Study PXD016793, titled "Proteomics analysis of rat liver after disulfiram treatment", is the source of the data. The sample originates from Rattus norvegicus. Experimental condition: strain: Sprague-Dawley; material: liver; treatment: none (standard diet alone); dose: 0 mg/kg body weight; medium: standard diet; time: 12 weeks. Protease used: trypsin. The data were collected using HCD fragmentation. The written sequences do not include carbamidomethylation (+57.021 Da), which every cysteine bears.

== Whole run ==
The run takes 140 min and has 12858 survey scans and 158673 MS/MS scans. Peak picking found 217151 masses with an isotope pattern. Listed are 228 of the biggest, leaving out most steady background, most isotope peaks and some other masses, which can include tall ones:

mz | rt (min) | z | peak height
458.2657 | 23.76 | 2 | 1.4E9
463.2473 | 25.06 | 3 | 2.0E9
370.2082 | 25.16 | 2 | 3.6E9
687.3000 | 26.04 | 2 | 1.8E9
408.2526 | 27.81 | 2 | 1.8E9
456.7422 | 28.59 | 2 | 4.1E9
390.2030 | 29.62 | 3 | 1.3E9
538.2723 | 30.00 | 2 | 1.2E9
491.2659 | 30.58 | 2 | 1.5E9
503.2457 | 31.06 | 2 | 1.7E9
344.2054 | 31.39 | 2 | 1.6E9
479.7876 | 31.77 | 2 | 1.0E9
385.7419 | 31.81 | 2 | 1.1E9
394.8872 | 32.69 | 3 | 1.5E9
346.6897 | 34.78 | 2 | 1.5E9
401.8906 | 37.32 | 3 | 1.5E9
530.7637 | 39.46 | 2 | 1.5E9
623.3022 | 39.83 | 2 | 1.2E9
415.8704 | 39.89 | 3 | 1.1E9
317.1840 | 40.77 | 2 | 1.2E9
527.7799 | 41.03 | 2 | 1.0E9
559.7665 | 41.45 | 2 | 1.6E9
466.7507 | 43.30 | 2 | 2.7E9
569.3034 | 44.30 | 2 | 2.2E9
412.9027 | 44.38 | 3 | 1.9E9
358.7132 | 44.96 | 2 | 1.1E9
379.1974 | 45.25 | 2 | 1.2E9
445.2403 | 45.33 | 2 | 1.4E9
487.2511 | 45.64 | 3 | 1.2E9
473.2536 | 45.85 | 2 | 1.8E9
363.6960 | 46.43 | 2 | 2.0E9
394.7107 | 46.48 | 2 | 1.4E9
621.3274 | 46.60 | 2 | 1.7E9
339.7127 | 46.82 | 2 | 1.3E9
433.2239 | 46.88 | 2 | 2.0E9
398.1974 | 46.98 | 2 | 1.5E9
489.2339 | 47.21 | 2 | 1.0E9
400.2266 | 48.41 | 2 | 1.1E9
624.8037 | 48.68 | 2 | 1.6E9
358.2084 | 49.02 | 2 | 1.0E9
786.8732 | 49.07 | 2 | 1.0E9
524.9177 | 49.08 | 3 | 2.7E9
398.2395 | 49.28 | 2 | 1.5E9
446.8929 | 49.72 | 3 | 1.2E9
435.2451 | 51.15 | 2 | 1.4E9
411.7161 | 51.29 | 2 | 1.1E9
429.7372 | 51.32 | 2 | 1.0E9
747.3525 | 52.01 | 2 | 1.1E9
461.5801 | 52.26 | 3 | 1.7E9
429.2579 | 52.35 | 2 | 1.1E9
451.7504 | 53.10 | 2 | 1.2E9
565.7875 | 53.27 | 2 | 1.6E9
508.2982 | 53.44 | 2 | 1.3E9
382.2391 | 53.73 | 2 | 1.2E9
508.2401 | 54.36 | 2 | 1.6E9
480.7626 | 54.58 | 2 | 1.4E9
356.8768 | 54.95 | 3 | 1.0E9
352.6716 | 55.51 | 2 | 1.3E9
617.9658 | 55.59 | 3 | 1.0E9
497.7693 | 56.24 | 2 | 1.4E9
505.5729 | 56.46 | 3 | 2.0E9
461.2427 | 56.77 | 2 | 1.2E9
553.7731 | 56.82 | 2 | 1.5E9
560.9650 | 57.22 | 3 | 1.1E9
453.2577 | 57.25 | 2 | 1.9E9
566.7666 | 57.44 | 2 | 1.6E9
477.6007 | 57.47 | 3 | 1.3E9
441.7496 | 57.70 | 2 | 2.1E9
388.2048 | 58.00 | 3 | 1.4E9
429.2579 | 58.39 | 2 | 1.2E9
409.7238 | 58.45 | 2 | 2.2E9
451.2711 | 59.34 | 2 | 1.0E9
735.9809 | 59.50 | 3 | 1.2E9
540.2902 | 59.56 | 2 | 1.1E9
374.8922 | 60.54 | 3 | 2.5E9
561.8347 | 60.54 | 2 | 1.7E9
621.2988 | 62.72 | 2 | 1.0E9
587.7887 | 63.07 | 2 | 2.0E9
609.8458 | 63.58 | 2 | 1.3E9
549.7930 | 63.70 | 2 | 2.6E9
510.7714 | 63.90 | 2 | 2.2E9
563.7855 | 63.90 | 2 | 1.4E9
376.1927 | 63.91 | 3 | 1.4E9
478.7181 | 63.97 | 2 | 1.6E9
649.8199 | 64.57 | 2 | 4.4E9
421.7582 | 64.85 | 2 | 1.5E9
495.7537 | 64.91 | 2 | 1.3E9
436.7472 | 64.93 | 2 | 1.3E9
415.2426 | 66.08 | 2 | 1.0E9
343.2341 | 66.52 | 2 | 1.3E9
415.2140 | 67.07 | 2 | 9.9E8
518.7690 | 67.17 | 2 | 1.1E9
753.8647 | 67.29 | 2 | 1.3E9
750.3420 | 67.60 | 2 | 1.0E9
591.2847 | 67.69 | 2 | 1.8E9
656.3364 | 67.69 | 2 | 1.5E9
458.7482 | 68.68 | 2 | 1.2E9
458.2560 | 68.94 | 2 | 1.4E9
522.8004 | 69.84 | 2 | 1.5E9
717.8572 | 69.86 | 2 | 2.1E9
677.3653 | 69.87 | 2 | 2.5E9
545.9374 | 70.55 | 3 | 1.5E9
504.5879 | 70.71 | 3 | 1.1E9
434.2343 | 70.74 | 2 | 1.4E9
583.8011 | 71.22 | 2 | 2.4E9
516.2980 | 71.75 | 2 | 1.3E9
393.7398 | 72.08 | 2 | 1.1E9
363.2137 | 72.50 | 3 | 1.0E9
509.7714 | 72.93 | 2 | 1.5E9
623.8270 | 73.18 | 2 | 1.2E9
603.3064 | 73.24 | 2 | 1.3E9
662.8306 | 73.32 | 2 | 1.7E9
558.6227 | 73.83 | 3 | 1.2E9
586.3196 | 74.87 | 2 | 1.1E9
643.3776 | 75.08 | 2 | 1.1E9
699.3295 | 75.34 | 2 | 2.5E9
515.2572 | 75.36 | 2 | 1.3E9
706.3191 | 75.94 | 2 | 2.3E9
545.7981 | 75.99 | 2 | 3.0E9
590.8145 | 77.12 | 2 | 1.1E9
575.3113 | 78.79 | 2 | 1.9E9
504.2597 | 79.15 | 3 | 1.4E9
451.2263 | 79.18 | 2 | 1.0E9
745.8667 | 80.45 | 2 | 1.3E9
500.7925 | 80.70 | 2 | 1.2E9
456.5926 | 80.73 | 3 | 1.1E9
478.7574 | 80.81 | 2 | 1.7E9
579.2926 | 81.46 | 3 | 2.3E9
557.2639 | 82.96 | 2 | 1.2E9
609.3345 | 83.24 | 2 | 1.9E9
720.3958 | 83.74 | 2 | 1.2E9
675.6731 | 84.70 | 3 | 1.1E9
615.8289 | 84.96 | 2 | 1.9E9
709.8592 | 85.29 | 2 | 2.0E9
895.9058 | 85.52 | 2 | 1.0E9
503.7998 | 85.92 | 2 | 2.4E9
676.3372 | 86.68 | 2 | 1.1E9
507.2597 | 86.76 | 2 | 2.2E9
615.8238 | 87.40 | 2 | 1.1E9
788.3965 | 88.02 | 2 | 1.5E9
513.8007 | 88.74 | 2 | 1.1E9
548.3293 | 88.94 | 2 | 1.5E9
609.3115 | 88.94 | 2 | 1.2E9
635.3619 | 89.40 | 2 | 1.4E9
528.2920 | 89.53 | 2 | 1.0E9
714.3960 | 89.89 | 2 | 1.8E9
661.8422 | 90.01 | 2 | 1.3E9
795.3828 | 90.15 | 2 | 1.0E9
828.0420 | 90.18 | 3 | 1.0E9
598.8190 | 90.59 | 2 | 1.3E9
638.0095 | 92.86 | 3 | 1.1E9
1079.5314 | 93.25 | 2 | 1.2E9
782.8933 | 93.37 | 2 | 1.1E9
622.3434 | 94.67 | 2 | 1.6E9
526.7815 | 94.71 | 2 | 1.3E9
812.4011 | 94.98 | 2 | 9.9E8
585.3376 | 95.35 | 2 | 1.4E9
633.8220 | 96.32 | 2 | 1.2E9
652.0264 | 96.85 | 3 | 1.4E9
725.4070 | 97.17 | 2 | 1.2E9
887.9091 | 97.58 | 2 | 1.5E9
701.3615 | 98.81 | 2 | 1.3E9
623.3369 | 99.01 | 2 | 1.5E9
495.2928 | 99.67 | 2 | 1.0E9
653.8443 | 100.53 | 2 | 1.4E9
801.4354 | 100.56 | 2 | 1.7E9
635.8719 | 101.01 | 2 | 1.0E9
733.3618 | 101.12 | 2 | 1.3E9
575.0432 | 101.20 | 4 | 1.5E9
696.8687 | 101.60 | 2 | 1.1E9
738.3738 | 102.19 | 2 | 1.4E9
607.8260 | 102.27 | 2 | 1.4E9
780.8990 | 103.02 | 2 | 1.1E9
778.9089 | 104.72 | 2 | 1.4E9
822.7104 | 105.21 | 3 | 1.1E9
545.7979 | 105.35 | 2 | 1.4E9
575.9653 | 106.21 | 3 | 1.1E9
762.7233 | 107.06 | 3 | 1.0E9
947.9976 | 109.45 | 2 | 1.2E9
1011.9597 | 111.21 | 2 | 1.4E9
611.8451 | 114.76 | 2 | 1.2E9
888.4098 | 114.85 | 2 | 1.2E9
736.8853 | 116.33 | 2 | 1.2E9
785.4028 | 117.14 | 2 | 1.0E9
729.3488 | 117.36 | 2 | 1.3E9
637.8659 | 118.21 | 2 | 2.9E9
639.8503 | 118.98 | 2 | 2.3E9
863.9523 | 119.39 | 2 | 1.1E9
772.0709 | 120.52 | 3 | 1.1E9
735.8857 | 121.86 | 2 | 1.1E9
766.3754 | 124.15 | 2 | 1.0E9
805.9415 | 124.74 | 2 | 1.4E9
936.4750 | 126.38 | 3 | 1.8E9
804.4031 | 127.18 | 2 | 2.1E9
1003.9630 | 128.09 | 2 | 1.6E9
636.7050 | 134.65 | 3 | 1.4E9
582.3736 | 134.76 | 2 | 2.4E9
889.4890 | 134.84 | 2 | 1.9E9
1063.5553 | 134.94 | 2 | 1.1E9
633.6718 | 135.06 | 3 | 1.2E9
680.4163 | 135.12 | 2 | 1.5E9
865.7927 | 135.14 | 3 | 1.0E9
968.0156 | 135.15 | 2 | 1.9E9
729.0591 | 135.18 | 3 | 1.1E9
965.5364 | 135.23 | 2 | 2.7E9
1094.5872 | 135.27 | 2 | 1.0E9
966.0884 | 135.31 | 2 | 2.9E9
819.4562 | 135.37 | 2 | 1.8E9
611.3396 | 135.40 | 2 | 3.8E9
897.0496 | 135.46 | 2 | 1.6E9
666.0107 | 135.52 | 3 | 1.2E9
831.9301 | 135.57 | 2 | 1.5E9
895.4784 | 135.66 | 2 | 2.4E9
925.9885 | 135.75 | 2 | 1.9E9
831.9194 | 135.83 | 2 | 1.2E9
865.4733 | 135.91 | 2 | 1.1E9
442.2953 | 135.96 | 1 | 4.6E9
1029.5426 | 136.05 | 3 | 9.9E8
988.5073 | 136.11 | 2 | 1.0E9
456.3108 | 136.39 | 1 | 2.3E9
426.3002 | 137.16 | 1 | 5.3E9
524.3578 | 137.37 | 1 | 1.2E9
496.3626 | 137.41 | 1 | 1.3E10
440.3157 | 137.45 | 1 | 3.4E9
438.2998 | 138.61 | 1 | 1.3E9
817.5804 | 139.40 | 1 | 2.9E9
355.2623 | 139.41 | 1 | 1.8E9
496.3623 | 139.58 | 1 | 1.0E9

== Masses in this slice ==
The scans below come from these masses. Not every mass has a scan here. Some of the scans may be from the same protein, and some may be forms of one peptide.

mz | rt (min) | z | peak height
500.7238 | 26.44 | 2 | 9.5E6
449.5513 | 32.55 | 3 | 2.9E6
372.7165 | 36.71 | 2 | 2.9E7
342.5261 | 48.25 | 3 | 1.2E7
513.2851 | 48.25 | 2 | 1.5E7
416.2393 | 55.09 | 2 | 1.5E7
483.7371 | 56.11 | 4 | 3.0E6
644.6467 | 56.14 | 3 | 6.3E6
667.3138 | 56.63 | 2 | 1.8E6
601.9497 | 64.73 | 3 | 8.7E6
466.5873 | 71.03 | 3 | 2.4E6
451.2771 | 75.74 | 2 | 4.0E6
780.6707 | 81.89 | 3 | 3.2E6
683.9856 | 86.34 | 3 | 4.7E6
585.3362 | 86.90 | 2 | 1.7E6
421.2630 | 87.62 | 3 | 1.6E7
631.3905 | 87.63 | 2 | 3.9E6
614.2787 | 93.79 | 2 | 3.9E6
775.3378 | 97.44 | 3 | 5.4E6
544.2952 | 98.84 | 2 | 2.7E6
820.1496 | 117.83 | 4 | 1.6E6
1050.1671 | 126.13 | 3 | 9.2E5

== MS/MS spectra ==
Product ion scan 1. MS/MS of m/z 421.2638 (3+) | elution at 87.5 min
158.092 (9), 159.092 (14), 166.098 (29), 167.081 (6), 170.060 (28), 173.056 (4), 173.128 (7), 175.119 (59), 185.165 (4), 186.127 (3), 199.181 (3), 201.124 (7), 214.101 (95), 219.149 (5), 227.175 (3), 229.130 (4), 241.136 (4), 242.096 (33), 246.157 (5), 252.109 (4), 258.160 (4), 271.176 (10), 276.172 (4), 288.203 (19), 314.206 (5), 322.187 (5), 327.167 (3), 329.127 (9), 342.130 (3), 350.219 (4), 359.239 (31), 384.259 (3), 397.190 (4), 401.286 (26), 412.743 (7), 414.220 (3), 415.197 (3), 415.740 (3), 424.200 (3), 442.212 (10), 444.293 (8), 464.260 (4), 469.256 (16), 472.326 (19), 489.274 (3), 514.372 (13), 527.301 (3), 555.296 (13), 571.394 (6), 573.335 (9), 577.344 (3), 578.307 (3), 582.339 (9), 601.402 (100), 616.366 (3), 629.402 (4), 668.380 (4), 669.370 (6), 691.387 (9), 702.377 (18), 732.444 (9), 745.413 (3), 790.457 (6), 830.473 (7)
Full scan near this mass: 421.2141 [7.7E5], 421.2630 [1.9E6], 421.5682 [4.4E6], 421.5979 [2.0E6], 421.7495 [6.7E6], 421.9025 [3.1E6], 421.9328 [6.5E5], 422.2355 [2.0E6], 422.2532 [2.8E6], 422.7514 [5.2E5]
Peptide call: LVHNLNVILAR (prob. 0.99)
From: Alpha-2-macroglobulin receptor-associated protein (Lrpap1, Q99068)
Marked peaks:
158.092 → y1-NH3
175.119 → y1
185.165 → a2
229.130 → y2-NH3
246.157 → y2
350.219 → b3
359.239 → y3
464.260 → b4
472.326 → y4
571.394 → y5
577.344 → b5
691.387 → b6
790.457 → b7
Likely interfering peptide: WVFKEEGVLR/3 at m/z 421.57, with y2 288.203, y4 444.293, y5 573.335, y6 702.377, y7 830.473

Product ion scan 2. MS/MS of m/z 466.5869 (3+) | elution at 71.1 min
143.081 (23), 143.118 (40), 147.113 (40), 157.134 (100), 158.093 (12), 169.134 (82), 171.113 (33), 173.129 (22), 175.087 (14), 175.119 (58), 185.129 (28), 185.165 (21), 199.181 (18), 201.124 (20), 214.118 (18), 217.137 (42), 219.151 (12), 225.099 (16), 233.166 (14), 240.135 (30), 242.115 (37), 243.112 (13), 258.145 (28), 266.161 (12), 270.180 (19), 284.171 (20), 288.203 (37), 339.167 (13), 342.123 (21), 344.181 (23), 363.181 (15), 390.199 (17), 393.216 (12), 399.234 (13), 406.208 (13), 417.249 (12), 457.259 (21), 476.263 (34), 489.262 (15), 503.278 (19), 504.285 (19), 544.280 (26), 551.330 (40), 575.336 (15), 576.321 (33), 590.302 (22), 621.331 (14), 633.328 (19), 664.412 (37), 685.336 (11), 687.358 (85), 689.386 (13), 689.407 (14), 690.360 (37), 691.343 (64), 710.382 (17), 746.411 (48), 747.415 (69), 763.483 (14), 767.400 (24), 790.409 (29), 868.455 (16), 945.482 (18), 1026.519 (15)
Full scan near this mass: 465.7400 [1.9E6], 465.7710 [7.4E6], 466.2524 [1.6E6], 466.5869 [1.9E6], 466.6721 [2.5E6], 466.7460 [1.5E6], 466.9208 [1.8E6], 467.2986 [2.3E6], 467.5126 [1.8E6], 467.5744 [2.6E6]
Peptide call: GSILSATGPELSHK selected as M+1 (prob. 0.99)
From: Solute carrier family 16, member 4 (Slc16a4, A0ABK0LFB5)
Marked peaks:
147.113 → y1
240.135 → b3-H2O
258.145 → b3
266.161 → y2-H2O
284.171 → y2
687.358 → b8
710.382 → y6
767.400 → y7
868.455 → y8
1026.519 → y10

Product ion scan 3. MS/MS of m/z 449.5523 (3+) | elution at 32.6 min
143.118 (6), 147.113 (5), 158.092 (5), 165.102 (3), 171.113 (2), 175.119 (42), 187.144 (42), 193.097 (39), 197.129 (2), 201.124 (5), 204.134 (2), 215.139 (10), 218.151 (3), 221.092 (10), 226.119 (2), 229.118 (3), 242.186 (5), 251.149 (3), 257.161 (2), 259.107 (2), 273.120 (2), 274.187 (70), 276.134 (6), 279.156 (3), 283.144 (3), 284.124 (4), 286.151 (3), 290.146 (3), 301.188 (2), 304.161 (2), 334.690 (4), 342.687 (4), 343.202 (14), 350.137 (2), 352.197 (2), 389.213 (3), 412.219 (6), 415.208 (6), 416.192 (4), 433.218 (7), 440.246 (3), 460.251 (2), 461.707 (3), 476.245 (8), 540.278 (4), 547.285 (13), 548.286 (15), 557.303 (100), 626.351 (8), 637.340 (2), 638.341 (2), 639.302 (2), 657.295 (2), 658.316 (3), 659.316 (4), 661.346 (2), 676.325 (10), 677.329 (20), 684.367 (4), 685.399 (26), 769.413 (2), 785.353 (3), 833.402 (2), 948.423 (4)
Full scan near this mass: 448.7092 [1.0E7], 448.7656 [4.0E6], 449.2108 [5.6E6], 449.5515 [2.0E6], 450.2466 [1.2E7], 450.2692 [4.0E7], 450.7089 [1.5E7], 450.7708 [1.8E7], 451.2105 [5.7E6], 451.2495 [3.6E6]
Peptide call: VEGLDGDGEKEAK (prob. 0.90)
From: Alpha-2-macroglobulin receptor-associated protein (Lrpap1, Q99068)
Marked peaks:
147.113 → y1
201.124 → a2
218.151 → y2
229.118 → b2
661.346 → y6
833.402 → y8
948.423 → y9
Likely interfering peptide: GYEASVDR/2 at m/z 448.71, with y1 175.119, b2 221.092, y2 290.146, b3 350.137, y3 389.213, y4 476.245, y5 547.285, y6 676.325

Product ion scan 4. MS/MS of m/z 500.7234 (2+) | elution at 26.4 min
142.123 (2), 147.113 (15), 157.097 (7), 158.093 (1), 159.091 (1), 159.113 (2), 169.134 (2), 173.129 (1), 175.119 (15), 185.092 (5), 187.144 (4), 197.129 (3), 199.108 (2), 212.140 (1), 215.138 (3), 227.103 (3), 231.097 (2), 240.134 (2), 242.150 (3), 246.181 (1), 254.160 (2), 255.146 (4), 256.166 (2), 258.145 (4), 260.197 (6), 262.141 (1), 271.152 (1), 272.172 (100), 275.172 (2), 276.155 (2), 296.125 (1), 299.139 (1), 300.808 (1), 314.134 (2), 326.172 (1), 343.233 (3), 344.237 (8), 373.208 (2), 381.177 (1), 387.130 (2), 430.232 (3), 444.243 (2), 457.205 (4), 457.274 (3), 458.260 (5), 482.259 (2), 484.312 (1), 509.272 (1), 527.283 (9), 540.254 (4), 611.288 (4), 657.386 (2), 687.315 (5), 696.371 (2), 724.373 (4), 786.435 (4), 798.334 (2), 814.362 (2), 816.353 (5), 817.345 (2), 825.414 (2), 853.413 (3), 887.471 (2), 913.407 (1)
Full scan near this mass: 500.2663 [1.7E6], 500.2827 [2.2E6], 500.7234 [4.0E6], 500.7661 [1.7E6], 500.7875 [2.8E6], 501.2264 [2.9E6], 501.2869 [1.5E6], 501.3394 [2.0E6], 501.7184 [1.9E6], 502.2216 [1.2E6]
Peptide call: SPECPGPEK (prob. 0.99)
From: Fetuin-B (Fetub, Q9QX79)
Marked peaks:
147.113 → y1
157.097 → a2
185.092 → b2
258.145 → y2-H2O
276.155 → y2
296.125 → b3-H2O
314.134 → b3
373.208 → y3
381.177 → int(PGPE)
387.130 → int(PEC)
430.232 → y4
457.205 → y8 2+
509.272 → y5-H2O
527.283 → y5
687.315 → y6
816.353 → y7
913.407 → y8

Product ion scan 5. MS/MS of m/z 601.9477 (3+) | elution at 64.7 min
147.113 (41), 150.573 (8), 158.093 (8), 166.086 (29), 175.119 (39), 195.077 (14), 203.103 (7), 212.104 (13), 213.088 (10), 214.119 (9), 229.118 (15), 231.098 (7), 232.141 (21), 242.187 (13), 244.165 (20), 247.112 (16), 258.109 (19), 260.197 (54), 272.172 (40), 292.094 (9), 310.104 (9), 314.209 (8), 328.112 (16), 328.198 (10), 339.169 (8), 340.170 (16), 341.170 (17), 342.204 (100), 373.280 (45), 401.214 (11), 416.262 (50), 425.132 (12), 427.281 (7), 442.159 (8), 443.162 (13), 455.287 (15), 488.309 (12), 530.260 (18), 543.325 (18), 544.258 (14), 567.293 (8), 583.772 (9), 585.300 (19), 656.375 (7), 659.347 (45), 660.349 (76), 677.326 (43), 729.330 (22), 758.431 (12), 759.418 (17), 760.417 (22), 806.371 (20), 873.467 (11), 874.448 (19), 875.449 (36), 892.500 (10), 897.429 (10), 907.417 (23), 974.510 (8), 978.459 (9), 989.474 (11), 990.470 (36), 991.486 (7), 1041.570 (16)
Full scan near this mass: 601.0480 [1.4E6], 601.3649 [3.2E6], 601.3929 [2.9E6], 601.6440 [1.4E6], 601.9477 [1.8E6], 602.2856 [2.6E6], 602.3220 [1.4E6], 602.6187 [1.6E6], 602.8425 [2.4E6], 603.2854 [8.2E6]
Peptide call: VSHQGYGPATEFEEPR (prob. 0.99)
From: Alpha-2-macroglobulin receptor-associated protein (Lrpap1, Q99068)
Marked peaks:
158.093 → y1-NH3
175.119 → y1
272.172 → y2
339.169 → y5 2+
401.214 → y3
530.260 → y4
677.326 → y5
729.330 → b7
806.371 → y6
897.429 → b9
907.417 → y7
978.459 → y8

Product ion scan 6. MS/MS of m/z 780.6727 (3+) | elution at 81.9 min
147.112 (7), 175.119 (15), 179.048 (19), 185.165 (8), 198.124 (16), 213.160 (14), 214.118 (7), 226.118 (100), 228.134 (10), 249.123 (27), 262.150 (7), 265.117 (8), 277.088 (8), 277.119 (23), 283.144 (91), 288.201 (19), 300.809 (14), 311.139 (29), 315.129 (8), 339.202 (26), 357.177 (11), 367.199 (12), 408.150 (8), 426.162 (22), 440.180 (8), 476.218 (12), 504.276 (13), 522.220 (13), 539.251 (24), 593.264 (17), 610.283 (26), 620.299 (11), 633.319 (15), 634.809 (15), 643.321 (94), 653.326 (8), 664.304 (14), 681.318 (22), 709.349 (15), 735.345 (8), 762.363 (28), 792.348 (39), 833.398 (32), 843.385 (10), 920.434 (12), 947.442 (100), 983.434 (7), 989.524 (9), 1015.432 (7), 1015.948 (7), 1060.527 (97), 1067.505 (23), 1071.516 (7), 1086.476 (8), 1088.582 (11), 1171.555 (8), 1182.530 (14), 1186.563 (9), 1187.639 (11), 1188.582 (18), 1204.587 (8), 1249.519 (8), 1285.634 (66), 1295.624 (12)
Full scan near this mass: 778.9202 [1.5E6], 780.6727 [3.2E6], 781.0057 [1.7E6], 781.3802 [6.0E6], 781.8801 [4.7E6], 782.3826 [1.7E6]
Peptide call: FYEAEM[+15.9949]EELDFKGDTEQSR (prob. 0.99)
From: Serpin B6 (Serpinb6a, A0ABK0LM84)
Marked peaks:
175.119 → y1
262.150 → y2
283.144 → a2
311.139 → b2
440.180 → b3
620.299 → y5
792.348 → y7
920.434 → y8
983.434 → y17-CH4SO 2+
1015.432 → y17 2+
1067.505 → y9
1182.530 → y10
1295.624 → y11
Likely interfering peptide: FEPQINAEESEIR/2 at m/z 781.38, with b2 277.119, y2 288.201, y4 504.276, y5 633.319, y6 762.363, y7 833.398, y8 947.442, y9 1060.527, y10 1188.582, y11 1285.634

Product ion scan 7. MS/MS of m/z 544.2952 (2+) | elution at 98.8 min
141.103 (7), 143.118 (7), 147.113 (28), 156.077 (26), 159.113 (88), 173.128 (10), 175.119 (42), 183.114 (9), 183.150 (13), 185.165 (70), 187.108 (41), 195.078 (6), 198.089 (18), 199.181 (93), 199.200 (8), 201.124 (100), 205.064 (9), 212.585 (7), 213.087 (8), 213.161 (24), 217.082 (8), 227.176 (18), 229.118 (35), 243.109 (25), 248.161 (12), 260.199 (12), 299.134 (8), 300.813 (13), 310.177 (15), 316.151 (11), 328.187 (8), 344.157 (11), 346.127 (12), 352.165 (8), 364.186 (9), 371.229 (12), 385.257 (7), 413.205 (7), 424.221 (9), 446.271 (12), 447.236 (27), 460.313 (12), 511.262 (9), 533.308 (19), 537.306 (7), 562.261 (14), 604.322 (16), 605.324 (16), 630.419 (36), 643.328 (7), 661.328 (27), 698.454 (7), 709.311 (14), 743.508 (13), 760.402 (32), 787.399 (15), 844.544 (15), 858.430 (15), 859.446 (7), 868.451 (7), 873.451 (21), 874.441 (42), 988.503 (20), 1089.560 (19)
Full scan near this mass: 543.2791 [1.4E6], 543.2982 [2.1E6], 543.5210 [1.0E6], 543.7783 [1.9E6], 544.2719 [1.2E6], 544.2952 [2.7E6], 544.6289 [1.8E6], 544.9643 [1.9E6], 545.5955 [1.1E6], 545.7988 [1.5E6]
Peptide call: none found

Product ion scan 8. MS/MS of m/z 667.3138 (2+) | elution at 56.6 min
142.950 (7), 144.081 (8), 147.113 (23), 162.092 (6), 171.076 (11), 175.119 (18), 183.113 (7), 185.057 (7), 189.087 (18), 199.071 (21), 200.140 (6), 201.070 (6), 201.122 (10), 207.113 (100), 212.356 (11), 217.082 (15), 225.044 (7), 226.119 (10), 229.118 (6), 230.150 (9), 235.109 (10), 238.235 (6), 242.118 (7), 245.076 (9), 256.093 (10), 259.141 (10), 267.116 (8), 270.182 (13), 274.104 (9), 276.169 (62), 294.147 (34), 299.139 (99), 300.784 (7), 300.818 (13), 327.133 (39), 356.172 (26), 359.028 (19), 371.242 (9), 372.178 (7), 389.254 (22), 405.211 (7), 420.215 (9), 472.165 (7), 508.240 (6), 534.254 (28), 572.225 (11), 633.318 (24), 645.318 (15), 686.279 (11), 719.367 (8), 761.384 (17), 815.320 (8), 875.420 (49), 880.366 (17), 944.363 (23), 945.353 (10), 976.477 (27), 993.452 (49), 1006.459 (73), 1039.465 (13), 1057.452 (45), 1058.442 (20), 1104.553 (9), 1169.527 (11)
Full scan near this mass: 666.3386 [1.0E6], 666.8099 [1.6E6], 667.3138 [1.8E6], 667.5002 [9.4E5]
Peptide call: FKLEENYDM[+15.9949]K selected as M+1 (prob. 0.99)
From: Serpin B6 (Serpinb6a, A0ABK0LM84)
Marked peaks:
147.113 → y1
230.150 → y2-CH4SO
259.141 → b2-NH3
276.169 → b2
294.147 → y2
371.242 → b3-H2O
372.178 → int(LEE)
389.254 → b3
508.240 → y4-CH4SO
686.279 → y5
761.384 → b6
815.320 → y6
880.366 → y7-CH4SO
944.363 → y7
993.452 → y8-CH4SO
1039.465 → b8
1057.452 → y8

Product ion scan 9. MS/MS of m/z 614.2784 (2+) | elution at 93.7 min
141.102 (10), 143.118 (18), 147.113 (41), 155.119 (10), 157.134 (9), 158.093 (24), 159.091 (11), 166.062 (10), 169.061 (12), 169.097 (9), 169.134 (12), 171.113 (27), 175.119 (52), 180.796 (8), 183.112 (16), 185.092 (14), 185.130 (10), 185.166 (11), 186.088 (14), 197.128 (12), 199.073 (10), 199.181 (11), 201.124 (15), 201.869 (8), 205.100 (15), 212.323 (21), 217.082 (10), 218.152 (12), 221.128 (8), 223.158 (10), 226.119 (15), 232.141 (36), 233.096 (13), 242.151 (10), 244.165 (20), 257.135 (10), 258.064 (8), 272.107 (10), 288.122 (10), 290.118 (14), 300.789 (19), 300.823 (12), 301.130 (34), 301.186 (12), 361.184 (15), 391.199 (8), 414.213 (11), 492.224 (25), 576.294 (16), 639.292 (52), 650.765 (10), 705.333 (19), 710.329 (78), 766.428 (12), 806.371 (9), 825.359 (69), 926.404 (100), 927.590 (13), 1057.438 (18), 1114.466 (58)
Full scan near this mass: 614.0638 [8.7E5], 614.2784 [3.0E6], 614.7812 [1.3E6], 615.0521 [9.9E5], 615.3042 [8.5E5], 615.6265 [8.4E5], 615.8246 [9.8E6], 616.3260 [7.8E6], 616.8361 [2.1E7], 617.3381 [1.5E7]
Peptide call: LGMTDAFMEGR (prob. 0.99)
From: Serpin B6 (Serpinb6a, A0ABK0LM84)
Marked peaks:
143.118 → a2
158.093 → y1-NH3
171.113 → b2
175.119 → y1
199.073 → int(TD-H2O)
205.100 → int(MT-CO)
217.082 → int(TD)
232.141 → y2
233.096 → int(MT)
272.107 → int(GMT-H2O)
290.118 → int(GMT)
361.184 → y3
492.224 → y4
639.292 → y5
710.329 → y6
825.359 → y7
926.404 → y8
1057.438 → y9
1114.466 → y10

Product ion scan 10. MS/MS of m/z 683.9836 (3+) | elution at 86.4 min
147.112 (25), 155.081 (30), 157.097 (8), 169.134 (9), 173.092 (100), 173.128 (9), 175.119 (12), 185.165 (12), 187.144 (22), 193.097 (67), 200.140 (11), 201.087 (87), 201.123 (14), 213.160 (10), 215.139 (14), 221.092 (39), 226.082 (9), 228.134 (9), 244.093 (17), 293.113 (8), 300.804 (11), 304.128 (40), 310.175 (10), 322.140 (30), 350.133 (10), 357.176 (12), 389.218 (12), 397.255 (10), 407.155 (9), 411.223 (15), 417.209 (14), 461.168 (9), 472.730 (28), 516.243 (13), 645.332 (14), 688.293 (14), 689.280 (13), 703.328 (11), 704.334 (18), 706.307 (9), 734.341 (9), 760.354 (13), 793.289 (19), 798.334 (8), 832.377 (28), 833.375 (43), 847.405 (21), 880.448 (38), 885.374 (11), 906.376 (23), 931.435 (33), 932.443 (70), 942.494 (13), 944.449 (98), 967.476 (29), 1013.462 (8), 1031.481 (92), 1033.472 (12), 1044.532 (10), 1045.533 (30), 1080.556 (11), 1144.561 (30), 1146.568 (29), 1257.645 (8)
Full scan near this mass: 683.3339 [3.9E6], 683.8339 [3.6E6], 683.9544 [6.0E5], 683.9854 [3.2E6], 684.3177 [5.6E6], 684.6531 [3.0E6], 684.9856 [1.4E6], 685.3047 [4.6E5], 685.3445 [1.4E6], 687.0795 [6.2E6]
Peptide call: AEEGYENLLSPSDM[+15.9949]THIK (prob. 0.99)
From: Alpha-2-macroglobulin receptor-associated protein (Lrpap1, Q99068)
Marked peaks:
147.112 → y1
173.092 → a2
201.087 → b2
350.133 → int(EGY)
357.176 → int(ENL)
397.255 → y3
407.155 → int(YEN)
472.730 → y8 2+
516.243 → y9 2+
645.332 → y5
760.354 → y6
793.289 → b7
847.405 → y7
880.448 → y8-CH4SO
906.376 → b8
944.449 → y8
967.476 → y9-CH4SO
1013.462 → y9-H2O
1031.481 → y9
1144.561 → y10
1257.645 → y11

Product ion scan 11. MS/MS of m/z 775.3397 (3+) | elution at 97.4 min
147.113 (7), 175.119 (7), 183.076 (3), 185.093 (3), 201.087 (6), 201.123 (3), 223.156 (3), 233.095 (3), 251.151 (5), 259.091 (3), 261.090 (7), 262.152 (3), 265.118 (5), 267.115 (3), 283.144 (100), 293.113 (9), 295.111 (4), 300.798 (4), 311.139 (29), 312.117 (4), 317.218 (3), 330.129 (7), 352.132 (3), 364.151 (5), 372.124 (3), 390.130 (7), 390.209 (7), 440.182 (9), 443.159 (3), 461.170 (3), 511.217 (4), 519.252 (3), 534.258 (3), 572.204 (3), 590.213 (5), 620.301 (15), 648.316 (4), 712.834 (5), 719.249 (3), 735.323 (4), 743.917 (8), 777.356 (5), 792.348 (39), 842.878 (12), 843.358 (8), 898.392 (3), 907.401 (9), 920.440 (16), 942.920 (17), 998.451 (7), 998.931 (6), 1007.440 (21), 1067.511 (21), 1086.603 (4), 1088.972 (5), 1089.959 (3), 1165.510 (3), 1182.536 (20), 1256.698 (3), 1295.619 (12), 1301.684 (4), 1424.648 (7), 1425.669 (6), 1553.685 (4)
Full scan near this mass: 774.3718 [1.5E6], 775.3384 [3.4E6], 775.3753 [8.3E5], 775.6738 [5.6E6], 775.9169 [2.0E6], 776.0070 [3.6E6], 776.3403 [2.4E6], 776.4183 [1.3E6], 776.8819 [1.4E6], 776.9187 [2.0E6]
Compared with scan 6, this peptide measures about 16.00 Da lighter. Shared peaks include that scan's y1, y2, y5, y7, y8, y9, y10 and y11. Shifted by that mass, divided by the ion's charge: that scan's y17 2+ to 1007.440.
Peptide call: FYEAEMEELDFKGDTEQSR (prob. 0.99)
From: Serpin B6 (Serpinb6a, A0ABK0LM84)
Marked peaks:
175.119 → y1
183.076 → int(EA-H2O)
201.087 → int(EA)
233.095 → int(EM-CO)
259.091 → int(EE)
261.090 → int(EM)
262.152 → y2
265.118 → int(YE-CO)
283.144 → a2
293.113 → int(YE)
311.139 → b2
312.117 → int(EAE-H2O)
330.129 → int(EAE)
364.151 → int(YEA)
372.124 → int(EME-H2O)
390.130 → int(EME)
390.209 → y3
440.182 → b3
461.170 → int(EAEM)
511.217 → b4
519.252 → y4
534.258 → y9 2+
620.301 → y5
648.316 → y11 2+
712.834 → y12 2+
735.323 → y6
777.356 → y13 2+
792.348 → y7
842.878 → y14 2+
898.392 → y15-H2O 2+
907.401 → y15 2+
920.440 → y8
942.920 → y16 2+
998.931 → y17-NH3 2+
1007.440 → y17 2+
1067.511 → y9
1088.972 → y18 2+
1165.510 → y10-NH3
1182.536 → y10
1295.619 → y11
1424.648 → y12

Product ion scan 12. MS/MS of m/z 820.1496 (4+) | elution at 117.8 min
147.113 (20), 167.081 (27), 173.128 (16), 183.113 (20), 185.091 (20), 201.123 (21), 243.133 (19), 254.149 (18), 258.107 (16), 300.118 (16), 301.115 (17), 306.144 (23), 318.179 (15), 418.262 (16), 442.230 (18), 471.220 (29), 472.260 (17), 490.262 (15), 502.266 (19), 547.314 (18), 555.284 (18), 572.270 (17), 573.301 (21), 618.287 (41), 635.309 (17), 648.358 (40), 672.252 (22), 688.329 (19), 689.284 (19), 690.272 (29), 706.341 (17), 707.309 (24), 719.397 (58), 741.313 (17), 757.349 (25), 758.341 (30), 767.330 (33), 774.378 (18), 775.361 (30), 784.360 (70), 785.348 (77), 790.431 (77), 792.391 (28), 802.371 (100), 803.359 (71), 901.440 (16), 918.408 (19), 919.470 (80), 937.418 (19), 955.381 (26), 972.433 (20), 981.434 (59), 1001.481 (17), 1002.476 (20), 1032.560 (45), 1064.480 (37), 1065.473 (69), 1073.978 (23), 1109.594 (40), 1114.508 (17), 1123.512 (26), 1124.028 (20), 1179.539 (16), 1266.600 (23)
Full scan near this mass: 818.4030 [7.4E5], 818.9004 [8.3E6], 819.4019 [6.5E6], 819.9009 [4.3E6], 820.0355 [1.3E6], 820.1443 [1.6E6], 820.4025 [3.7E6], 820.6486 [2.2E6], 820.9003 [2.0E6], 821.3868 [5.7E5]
Peptide call: KIHSM[+15.9949]CPDCPHPVDLSAPSVLEAATESLAK selected as M+1 (prob. 0.35); or KIHSMCP[+15.9949]DCPHPVDLSAPSVLEAATESLAK selected as M+1 (prob. 0.15); or KIHSMCPDCP[+15.9949]HPVDLSAPSVLEAATESLAK selected as M+1 (prob. 0.15); or KIHSMCPDCPHP[+15.9949]VDLSAPSVLEAATESLAK selected as M+1 (prob. 0.15); or anything else (prob. 0.20)
From: Fetuin-B (Fetub, Q9QX79), if the peptide is right
Marked peaks for the leading candidate:
147.113 → y1
201.123 → y2-NH3
418.262 → y4
547.314 → y5
648.358 → y6
719.397 → y7
790.431 → y8
919.470 → y9
937.418 → b16-NH3 2+
972.433 → b17-H2O 2+
981.434 → b17 2+
1032.560 → y10
1064.480 → b19-H2O 2+
1114.508 → b20-NH3 2+
1179.539 → b21 2+

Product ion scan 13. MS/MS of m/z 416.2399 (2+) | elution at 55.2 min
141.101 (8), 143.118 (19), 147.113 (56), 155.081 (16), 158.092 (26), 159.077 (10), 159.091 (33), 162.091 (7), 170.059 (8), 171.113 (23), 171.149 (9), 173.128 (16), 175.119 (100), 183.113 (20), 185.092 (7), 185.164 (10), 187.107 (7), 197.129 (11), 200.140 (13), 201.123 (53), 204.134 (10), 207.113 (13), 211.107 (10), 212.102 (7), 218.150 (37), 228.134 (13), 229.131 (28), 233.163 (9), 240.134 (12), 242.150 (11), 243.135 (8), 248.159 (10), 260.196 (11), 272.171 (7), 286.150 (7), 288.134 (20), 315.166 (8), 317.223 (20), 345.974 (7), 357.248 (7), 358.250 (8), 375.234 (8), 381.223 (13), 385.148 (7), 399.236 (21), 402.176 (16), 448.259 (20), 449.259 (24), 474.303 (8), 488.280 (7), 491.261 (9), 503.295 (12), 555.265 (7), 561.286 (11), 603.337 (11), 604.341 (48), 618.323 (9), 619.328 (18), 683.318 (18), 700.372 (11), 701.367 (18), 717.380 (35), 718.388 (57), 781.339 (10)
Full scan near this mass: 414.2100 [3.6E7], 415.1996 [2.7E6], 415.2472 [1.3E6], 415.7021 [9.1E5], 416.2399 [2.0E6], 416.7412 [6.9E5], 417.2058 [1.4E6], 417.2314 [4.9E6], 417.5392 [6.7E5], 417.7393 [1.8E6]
Peptide call: INTWVAK (prob. 0.95)
From: Serpin B6 (Serpinb6a, A0ABK0LM84)
Marked peaks:
147.113 → y1
159.091 → W immonium
200.140 → a2
201.123 → y2-NH3
211.107 → b2-NH3
218.150 → y2
228.134 → b2
402.176 → int(NTW)
503.295 → y4
604.341 → y5
700.372 → y6-H2O
701.367 → y6-NH3
718.388 → y6

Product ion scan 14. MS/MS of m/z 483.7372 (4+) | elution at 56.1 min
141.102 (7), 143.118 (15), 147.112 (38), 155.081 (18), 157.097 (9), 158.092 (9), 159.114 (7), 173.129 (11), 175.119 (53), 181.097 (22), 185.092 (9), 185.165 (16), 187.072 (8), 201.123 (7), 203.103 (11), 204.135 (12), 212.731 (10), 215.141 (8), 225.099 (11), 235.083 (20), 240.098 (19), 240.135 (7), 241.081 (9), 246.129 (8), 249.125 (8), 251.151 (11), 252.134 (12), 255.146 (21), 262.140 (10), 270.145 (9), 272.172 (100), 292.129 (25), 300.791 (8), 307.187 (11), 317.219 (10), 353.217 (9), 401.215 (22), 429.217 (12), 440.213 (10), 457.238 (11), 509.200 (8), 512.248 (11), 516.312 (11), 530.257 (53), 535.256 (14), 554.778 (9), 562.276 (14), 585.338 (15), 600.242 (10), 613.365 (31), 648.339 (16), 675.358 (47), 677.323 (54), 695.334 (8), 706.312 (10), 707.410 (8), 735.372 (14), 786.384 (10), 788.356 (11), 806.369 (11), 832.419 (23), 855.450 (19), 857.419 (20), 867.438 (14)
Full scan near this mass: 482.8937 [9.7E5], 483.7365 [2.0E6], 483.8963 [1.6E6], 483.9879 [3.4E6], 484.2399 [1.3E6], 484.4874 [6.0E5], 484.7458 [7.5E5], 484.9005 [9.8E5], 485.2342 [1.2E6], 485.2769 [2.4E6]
Relative to scan 5, the neutral mass is about 128.10 Da heavier. Shared peaks include scan 5's y1, y2, y3, y4, y5 and y6. Moved by the same mass: that scan's b7 to 857.419 (b8 here).
Peptide call: KVSHQGYGPATEFEEPR (prob. 0.90)
From: Alpha-2-macroglobulin receptor-associated protein (Lrpap1, Q99068)
Marked peaks:
158.092 → y1-NH3
175.119 → y1
252.134 → int(PAT-H2O)
255.146 → y2-NH3
270.145 → int(PAT)
272.172 → y2
401.215 → y3
429.217 → b8 2+
512.248 → y4-H2O
530.257 → y4
554.778 → b11-H2O 2+
677.323 → y5
788.356 → y6-H2O
806.369 → y6
857.419 → b8

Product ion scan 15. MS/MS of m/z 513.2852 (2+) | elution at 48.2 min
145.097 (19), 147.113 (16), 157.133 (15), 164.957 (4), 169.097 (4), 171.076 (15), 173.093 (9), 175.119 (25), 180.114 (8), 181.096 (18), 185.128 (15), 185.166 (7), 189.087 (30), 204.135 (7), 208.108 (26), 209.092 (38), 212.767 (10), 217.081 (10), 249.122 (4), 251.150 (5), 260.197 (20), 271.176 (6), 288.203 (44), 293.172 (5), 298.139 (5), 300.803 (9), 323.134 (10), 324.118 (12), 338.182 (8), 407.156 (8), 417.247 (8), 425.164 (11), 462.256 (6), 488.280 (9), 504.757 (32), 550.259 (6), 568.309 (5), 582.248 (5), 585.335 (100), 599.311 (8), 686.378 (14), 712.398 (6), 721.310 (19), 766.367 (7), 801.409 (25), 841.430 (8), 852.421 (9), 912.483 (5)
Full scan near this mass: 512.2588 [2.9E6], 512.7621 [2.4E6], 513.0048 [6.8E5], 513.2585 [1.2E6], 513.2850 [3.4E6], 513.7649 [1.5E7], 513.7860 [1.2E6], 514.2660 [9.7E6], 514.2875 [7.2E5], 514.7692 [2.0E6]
Peptide call: LAELHSDLK (prob. 0.99)
From: Alpha-2-macroglobulin receptor-associated protein (Lrpap1, Q99068)
Marked peaks:
147.113 → y1
157.133 → a2
185.128 → b2
260.197 → y2
462.256 → y4
599.311 → y5
712.398 → y6
766.367 → b7
912.483 → y8

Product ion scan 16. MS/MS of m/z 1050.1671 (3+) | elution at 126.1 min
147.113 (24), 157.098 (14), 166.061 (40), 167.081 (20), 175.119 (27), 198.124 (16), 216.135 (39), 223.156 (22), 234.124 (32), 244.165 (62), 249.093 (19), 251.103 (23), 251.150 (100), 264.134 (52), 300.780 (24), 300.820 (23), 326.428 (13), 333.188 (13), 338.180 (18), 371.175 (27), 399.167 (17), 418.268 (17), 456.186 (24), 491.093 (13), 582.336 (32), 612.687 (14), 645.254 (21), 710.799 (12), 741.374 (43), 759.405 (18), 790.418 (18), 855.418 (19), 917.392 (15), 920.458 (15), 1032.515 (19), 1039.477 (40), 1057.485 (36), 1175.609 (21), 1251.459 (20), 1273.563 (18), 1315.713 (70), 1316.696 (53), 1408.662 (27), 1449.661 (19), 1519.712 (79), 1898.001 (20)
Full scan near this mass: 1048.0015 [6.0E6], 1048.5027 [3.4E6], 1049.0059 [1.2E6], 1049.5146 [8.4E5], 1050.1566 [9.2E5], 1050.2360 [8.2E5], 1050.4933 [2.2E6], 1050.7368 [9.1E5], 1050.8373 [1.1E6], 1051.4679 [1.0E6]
Peptide call: IHSM[+15.9949]CPDCPHPVDLSAPSVLEAATESLAK (prob. 0.90)
From: Fetuin-B (Fetub, Q9QX79)
Marked peaks:
147.113 → y1
223.156 → a2
251.150 → b2
338.180 → b3
418.268 → y4
645.254 → b5
790.418 → y8
917.392 → b16 2+
1251.459 → b10
1315.713 → y13
1449.661 → y27 2+
1898.001 → y19

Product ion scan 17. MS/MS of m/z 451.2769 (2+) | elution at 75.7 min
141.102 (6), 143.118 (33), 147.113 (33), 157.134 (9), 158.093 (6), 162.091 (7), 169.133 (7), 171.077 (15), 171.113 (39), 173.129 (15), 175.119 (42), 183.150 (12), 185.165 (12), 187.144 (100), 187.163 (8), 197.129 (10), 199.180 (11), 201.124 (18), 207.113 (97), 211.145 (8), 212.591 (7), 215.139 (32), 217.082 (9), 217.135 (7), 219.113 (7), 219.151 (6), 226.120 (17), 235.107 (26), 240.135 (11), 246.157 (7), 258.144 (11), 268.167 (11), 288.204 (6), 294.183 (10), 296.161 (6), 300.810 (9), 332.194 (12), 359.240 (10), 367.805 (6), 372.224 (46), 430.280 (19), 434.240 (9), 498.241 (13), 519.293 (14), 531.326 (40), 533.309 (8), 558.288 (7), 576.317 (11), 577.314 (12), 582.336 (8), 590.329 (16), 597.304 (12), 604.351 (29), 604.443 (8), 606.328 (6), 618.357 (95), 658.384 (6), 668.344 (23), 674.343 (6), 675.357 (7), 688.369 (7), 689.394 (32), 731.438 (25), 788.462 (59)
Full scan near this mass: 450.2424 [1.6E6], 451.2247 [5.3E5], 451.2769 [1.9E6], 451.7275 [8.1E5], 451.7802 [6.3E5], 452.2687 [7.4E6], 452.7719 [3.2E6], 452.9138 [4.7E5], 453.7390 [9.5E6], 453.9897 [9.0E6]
Peptide call: LGLSTAIAR (prob. 0.99)
From: Solute carrier family 16, member 4 (Slc16a4, A0ABK0LFB5)
Marked peaks:
143.118 → a2
158.093 → y1-NH3
171.113 → b2
175.119 → y1
240.135 → int(GLS-H2O)
246.157 → y2
258.144 → int(GLS)
359.240 → y3
430.280 → y4
531.326 → y5
618.357 → y6
731.438 → y7
788.462 → y8
Likely interfering peptide: TLVAFPQK/2 at m/z 452.27, with y1 147.113, b2 215.139, y3 372.224, y4 519.293, y5 590.329, y6 689.394

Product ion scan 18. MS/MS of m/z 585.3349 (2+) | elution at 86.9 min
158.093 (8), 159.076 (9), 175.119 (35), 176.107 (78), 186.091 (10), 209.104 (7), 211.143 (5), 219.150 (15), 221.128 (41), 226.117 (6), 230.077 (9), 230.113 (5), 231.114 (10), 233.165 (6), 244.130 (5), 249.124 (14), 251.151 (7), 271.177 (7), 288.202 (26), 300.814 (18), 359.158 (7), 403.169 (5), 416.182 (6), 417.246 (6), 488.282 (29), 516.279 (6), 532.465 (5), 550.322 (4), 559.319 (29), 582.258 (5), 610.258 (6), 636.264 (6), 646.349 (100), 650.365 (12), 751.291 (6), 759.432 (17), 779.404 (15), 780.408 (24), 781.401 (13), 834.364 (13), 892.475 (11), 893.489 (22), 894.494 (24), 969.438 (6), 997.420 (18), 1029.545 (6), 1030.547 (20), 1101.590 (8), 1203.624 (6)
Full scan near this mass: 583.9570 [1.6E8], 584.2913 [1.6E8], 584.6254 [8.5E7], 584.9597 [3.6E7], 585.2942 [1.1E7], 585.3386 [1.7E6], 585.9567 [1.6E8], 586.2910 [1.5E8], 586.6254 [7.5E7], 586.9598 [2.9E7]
Peptide call: unassigned

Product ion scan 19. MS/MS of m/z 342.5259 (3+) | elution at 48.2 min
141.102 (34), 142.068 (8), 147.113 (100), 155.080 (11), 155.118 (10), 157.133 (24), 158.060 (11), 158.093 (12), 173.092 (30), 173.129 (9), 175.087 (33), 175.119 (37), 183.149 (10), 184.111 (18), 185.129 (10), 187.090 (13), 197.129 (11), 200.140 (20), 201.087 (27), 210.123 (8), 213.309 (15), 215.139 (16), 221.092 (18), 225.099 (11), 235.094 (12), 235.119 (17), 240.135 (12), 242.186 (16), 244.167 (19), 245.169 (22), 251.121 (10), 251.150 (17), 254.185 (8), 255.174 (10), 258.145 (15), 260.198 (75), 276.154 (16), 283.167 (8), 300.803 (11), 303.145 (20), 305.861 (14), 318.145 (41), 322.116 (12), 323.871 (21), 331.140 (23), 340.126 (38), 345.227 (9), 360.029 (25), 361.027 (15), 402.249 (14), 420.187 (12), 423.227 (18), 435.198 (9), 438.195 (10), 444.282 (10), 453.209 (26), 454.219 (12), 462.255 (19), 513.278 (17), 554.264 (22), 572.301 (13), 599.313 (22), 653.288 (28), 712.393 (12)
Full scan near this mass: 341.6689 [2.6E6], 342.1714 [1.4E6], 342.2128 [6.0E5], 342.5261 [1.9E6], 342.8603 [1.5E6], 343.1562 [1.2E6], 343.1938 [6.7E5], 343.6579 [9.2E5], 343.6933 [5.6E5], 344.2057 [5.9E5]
Same neutral mass as scan 15, at another charge and at about the same time. Recurring here: scan 15's b2, y1, y2, y4, y5 and y6.
Peptide call: LAELHSDLK (prob. 0.99)
From: Alpha-2-macroglobulin receptor-associated protein (Lrpap1, Q99068)
Marked peaks:
147.113 → y1
157.133 → a2
185.129 → b2
242.186 → y2-H2O
260.198 → y2
322.116 → int(HSD-H2O)
340.126 → int(HSD)
453.209 → int(LHSD)
462.255 → y4
599.313 → y5
712.393 → y6

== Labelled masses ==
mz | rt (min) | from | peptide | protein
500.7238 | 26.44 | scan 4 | SPECPGPEK | Fetub
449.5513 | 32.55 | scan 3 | VEGLDGDGEKEAK | Lrpap1
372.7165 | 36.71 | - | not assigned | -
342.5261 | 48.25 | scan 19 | LAELHSDLK | Lrpap1
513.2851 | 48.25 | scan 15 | LAELHSDLK | Lrpap1
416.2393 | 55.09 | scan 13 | INTWVAK | Serpinb6a
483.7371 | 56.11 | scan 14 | KVSHQGYGPATEFEEPR | Lrpap1
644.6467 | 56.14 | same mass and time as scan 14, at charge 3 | KVSHQGYGPATEFEEPR | Lrpap1
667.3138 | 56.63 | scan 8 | FKLEENYDM[+15.9949]K selected as M+1 | Serpinb6a
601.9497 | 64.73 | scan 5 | VSHQGYGPATEFEEPR | Lrpap1
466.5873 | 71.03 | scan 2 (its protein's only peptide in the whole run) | GSILSATGPELSHK selected as M+1 | Slc16a4 (rests on one peptide)
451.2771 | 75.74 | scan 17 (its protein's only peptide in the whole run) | LGLSTAIAR | Slc16a4 (rests on one peptide)
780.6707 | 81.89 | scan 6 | FYEAEM[+15.9949]EELDFKGDTEQSR | Serpinb6a
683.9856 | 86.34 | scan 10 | AEEGYENLLSPSDM[+15.9949]THIK | Lrpap1
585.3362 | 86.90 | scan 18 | not assigned | -
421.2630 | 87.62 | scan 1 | LVHNLNVILAR | Lrpap1
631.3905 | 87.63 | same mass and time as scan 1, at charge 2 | LVHNLNVILAR | Lrpap1
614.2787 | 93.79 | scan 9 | LGMTDAFMEGR | Serpinb6a
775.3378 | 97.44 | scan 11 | FYEAEMEELDFKGDTEQSR | Serpinb6a
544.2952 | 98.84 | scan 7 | not assigned | -
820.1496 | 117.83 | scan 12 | KIHSM[+15.9949]CPDCPHPVDLSAPSVLEAATESLAK selected as M+1 (only a guess) | Fetub, if the peptide is right
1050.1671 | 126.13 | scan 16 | IHSM[+15.9949]CPDCPHPVDLSAPSVLEAATESLAK | Fetub

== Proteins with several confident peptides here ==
- Scans 1, 3, 5, 10, 14, 15 and 19: 6 peptides of Alpha-2-macroglobulin receptor-associated protein (Lrpap1, Q99068). These scans cover residues 79-87, 101-124, 199-216 and 243-259 of its 360 residues.
- Scans 2 and 17: 2 peptides of Solute carrier family 16, member 4 (Slc16a4, A0ABK0LFB5). These scans cover residues 144-152 and 212-225 of its 504 residues.
- Scans 4 and 16: 2 peptides of Fetuin-B (Fetub, Q9QX79). These scans cover residues 150-178 and 366-374 of its 378 residues. Scan 12 may belong here too.
- Scans 6, 8, 9, 11 and 13: 4 peptides of Serpin B6 (Serpinb6a, A0ABK0LM84). These scans cover residues 179-197, 200-206, 340-349 and 355-365 of its 443 residues.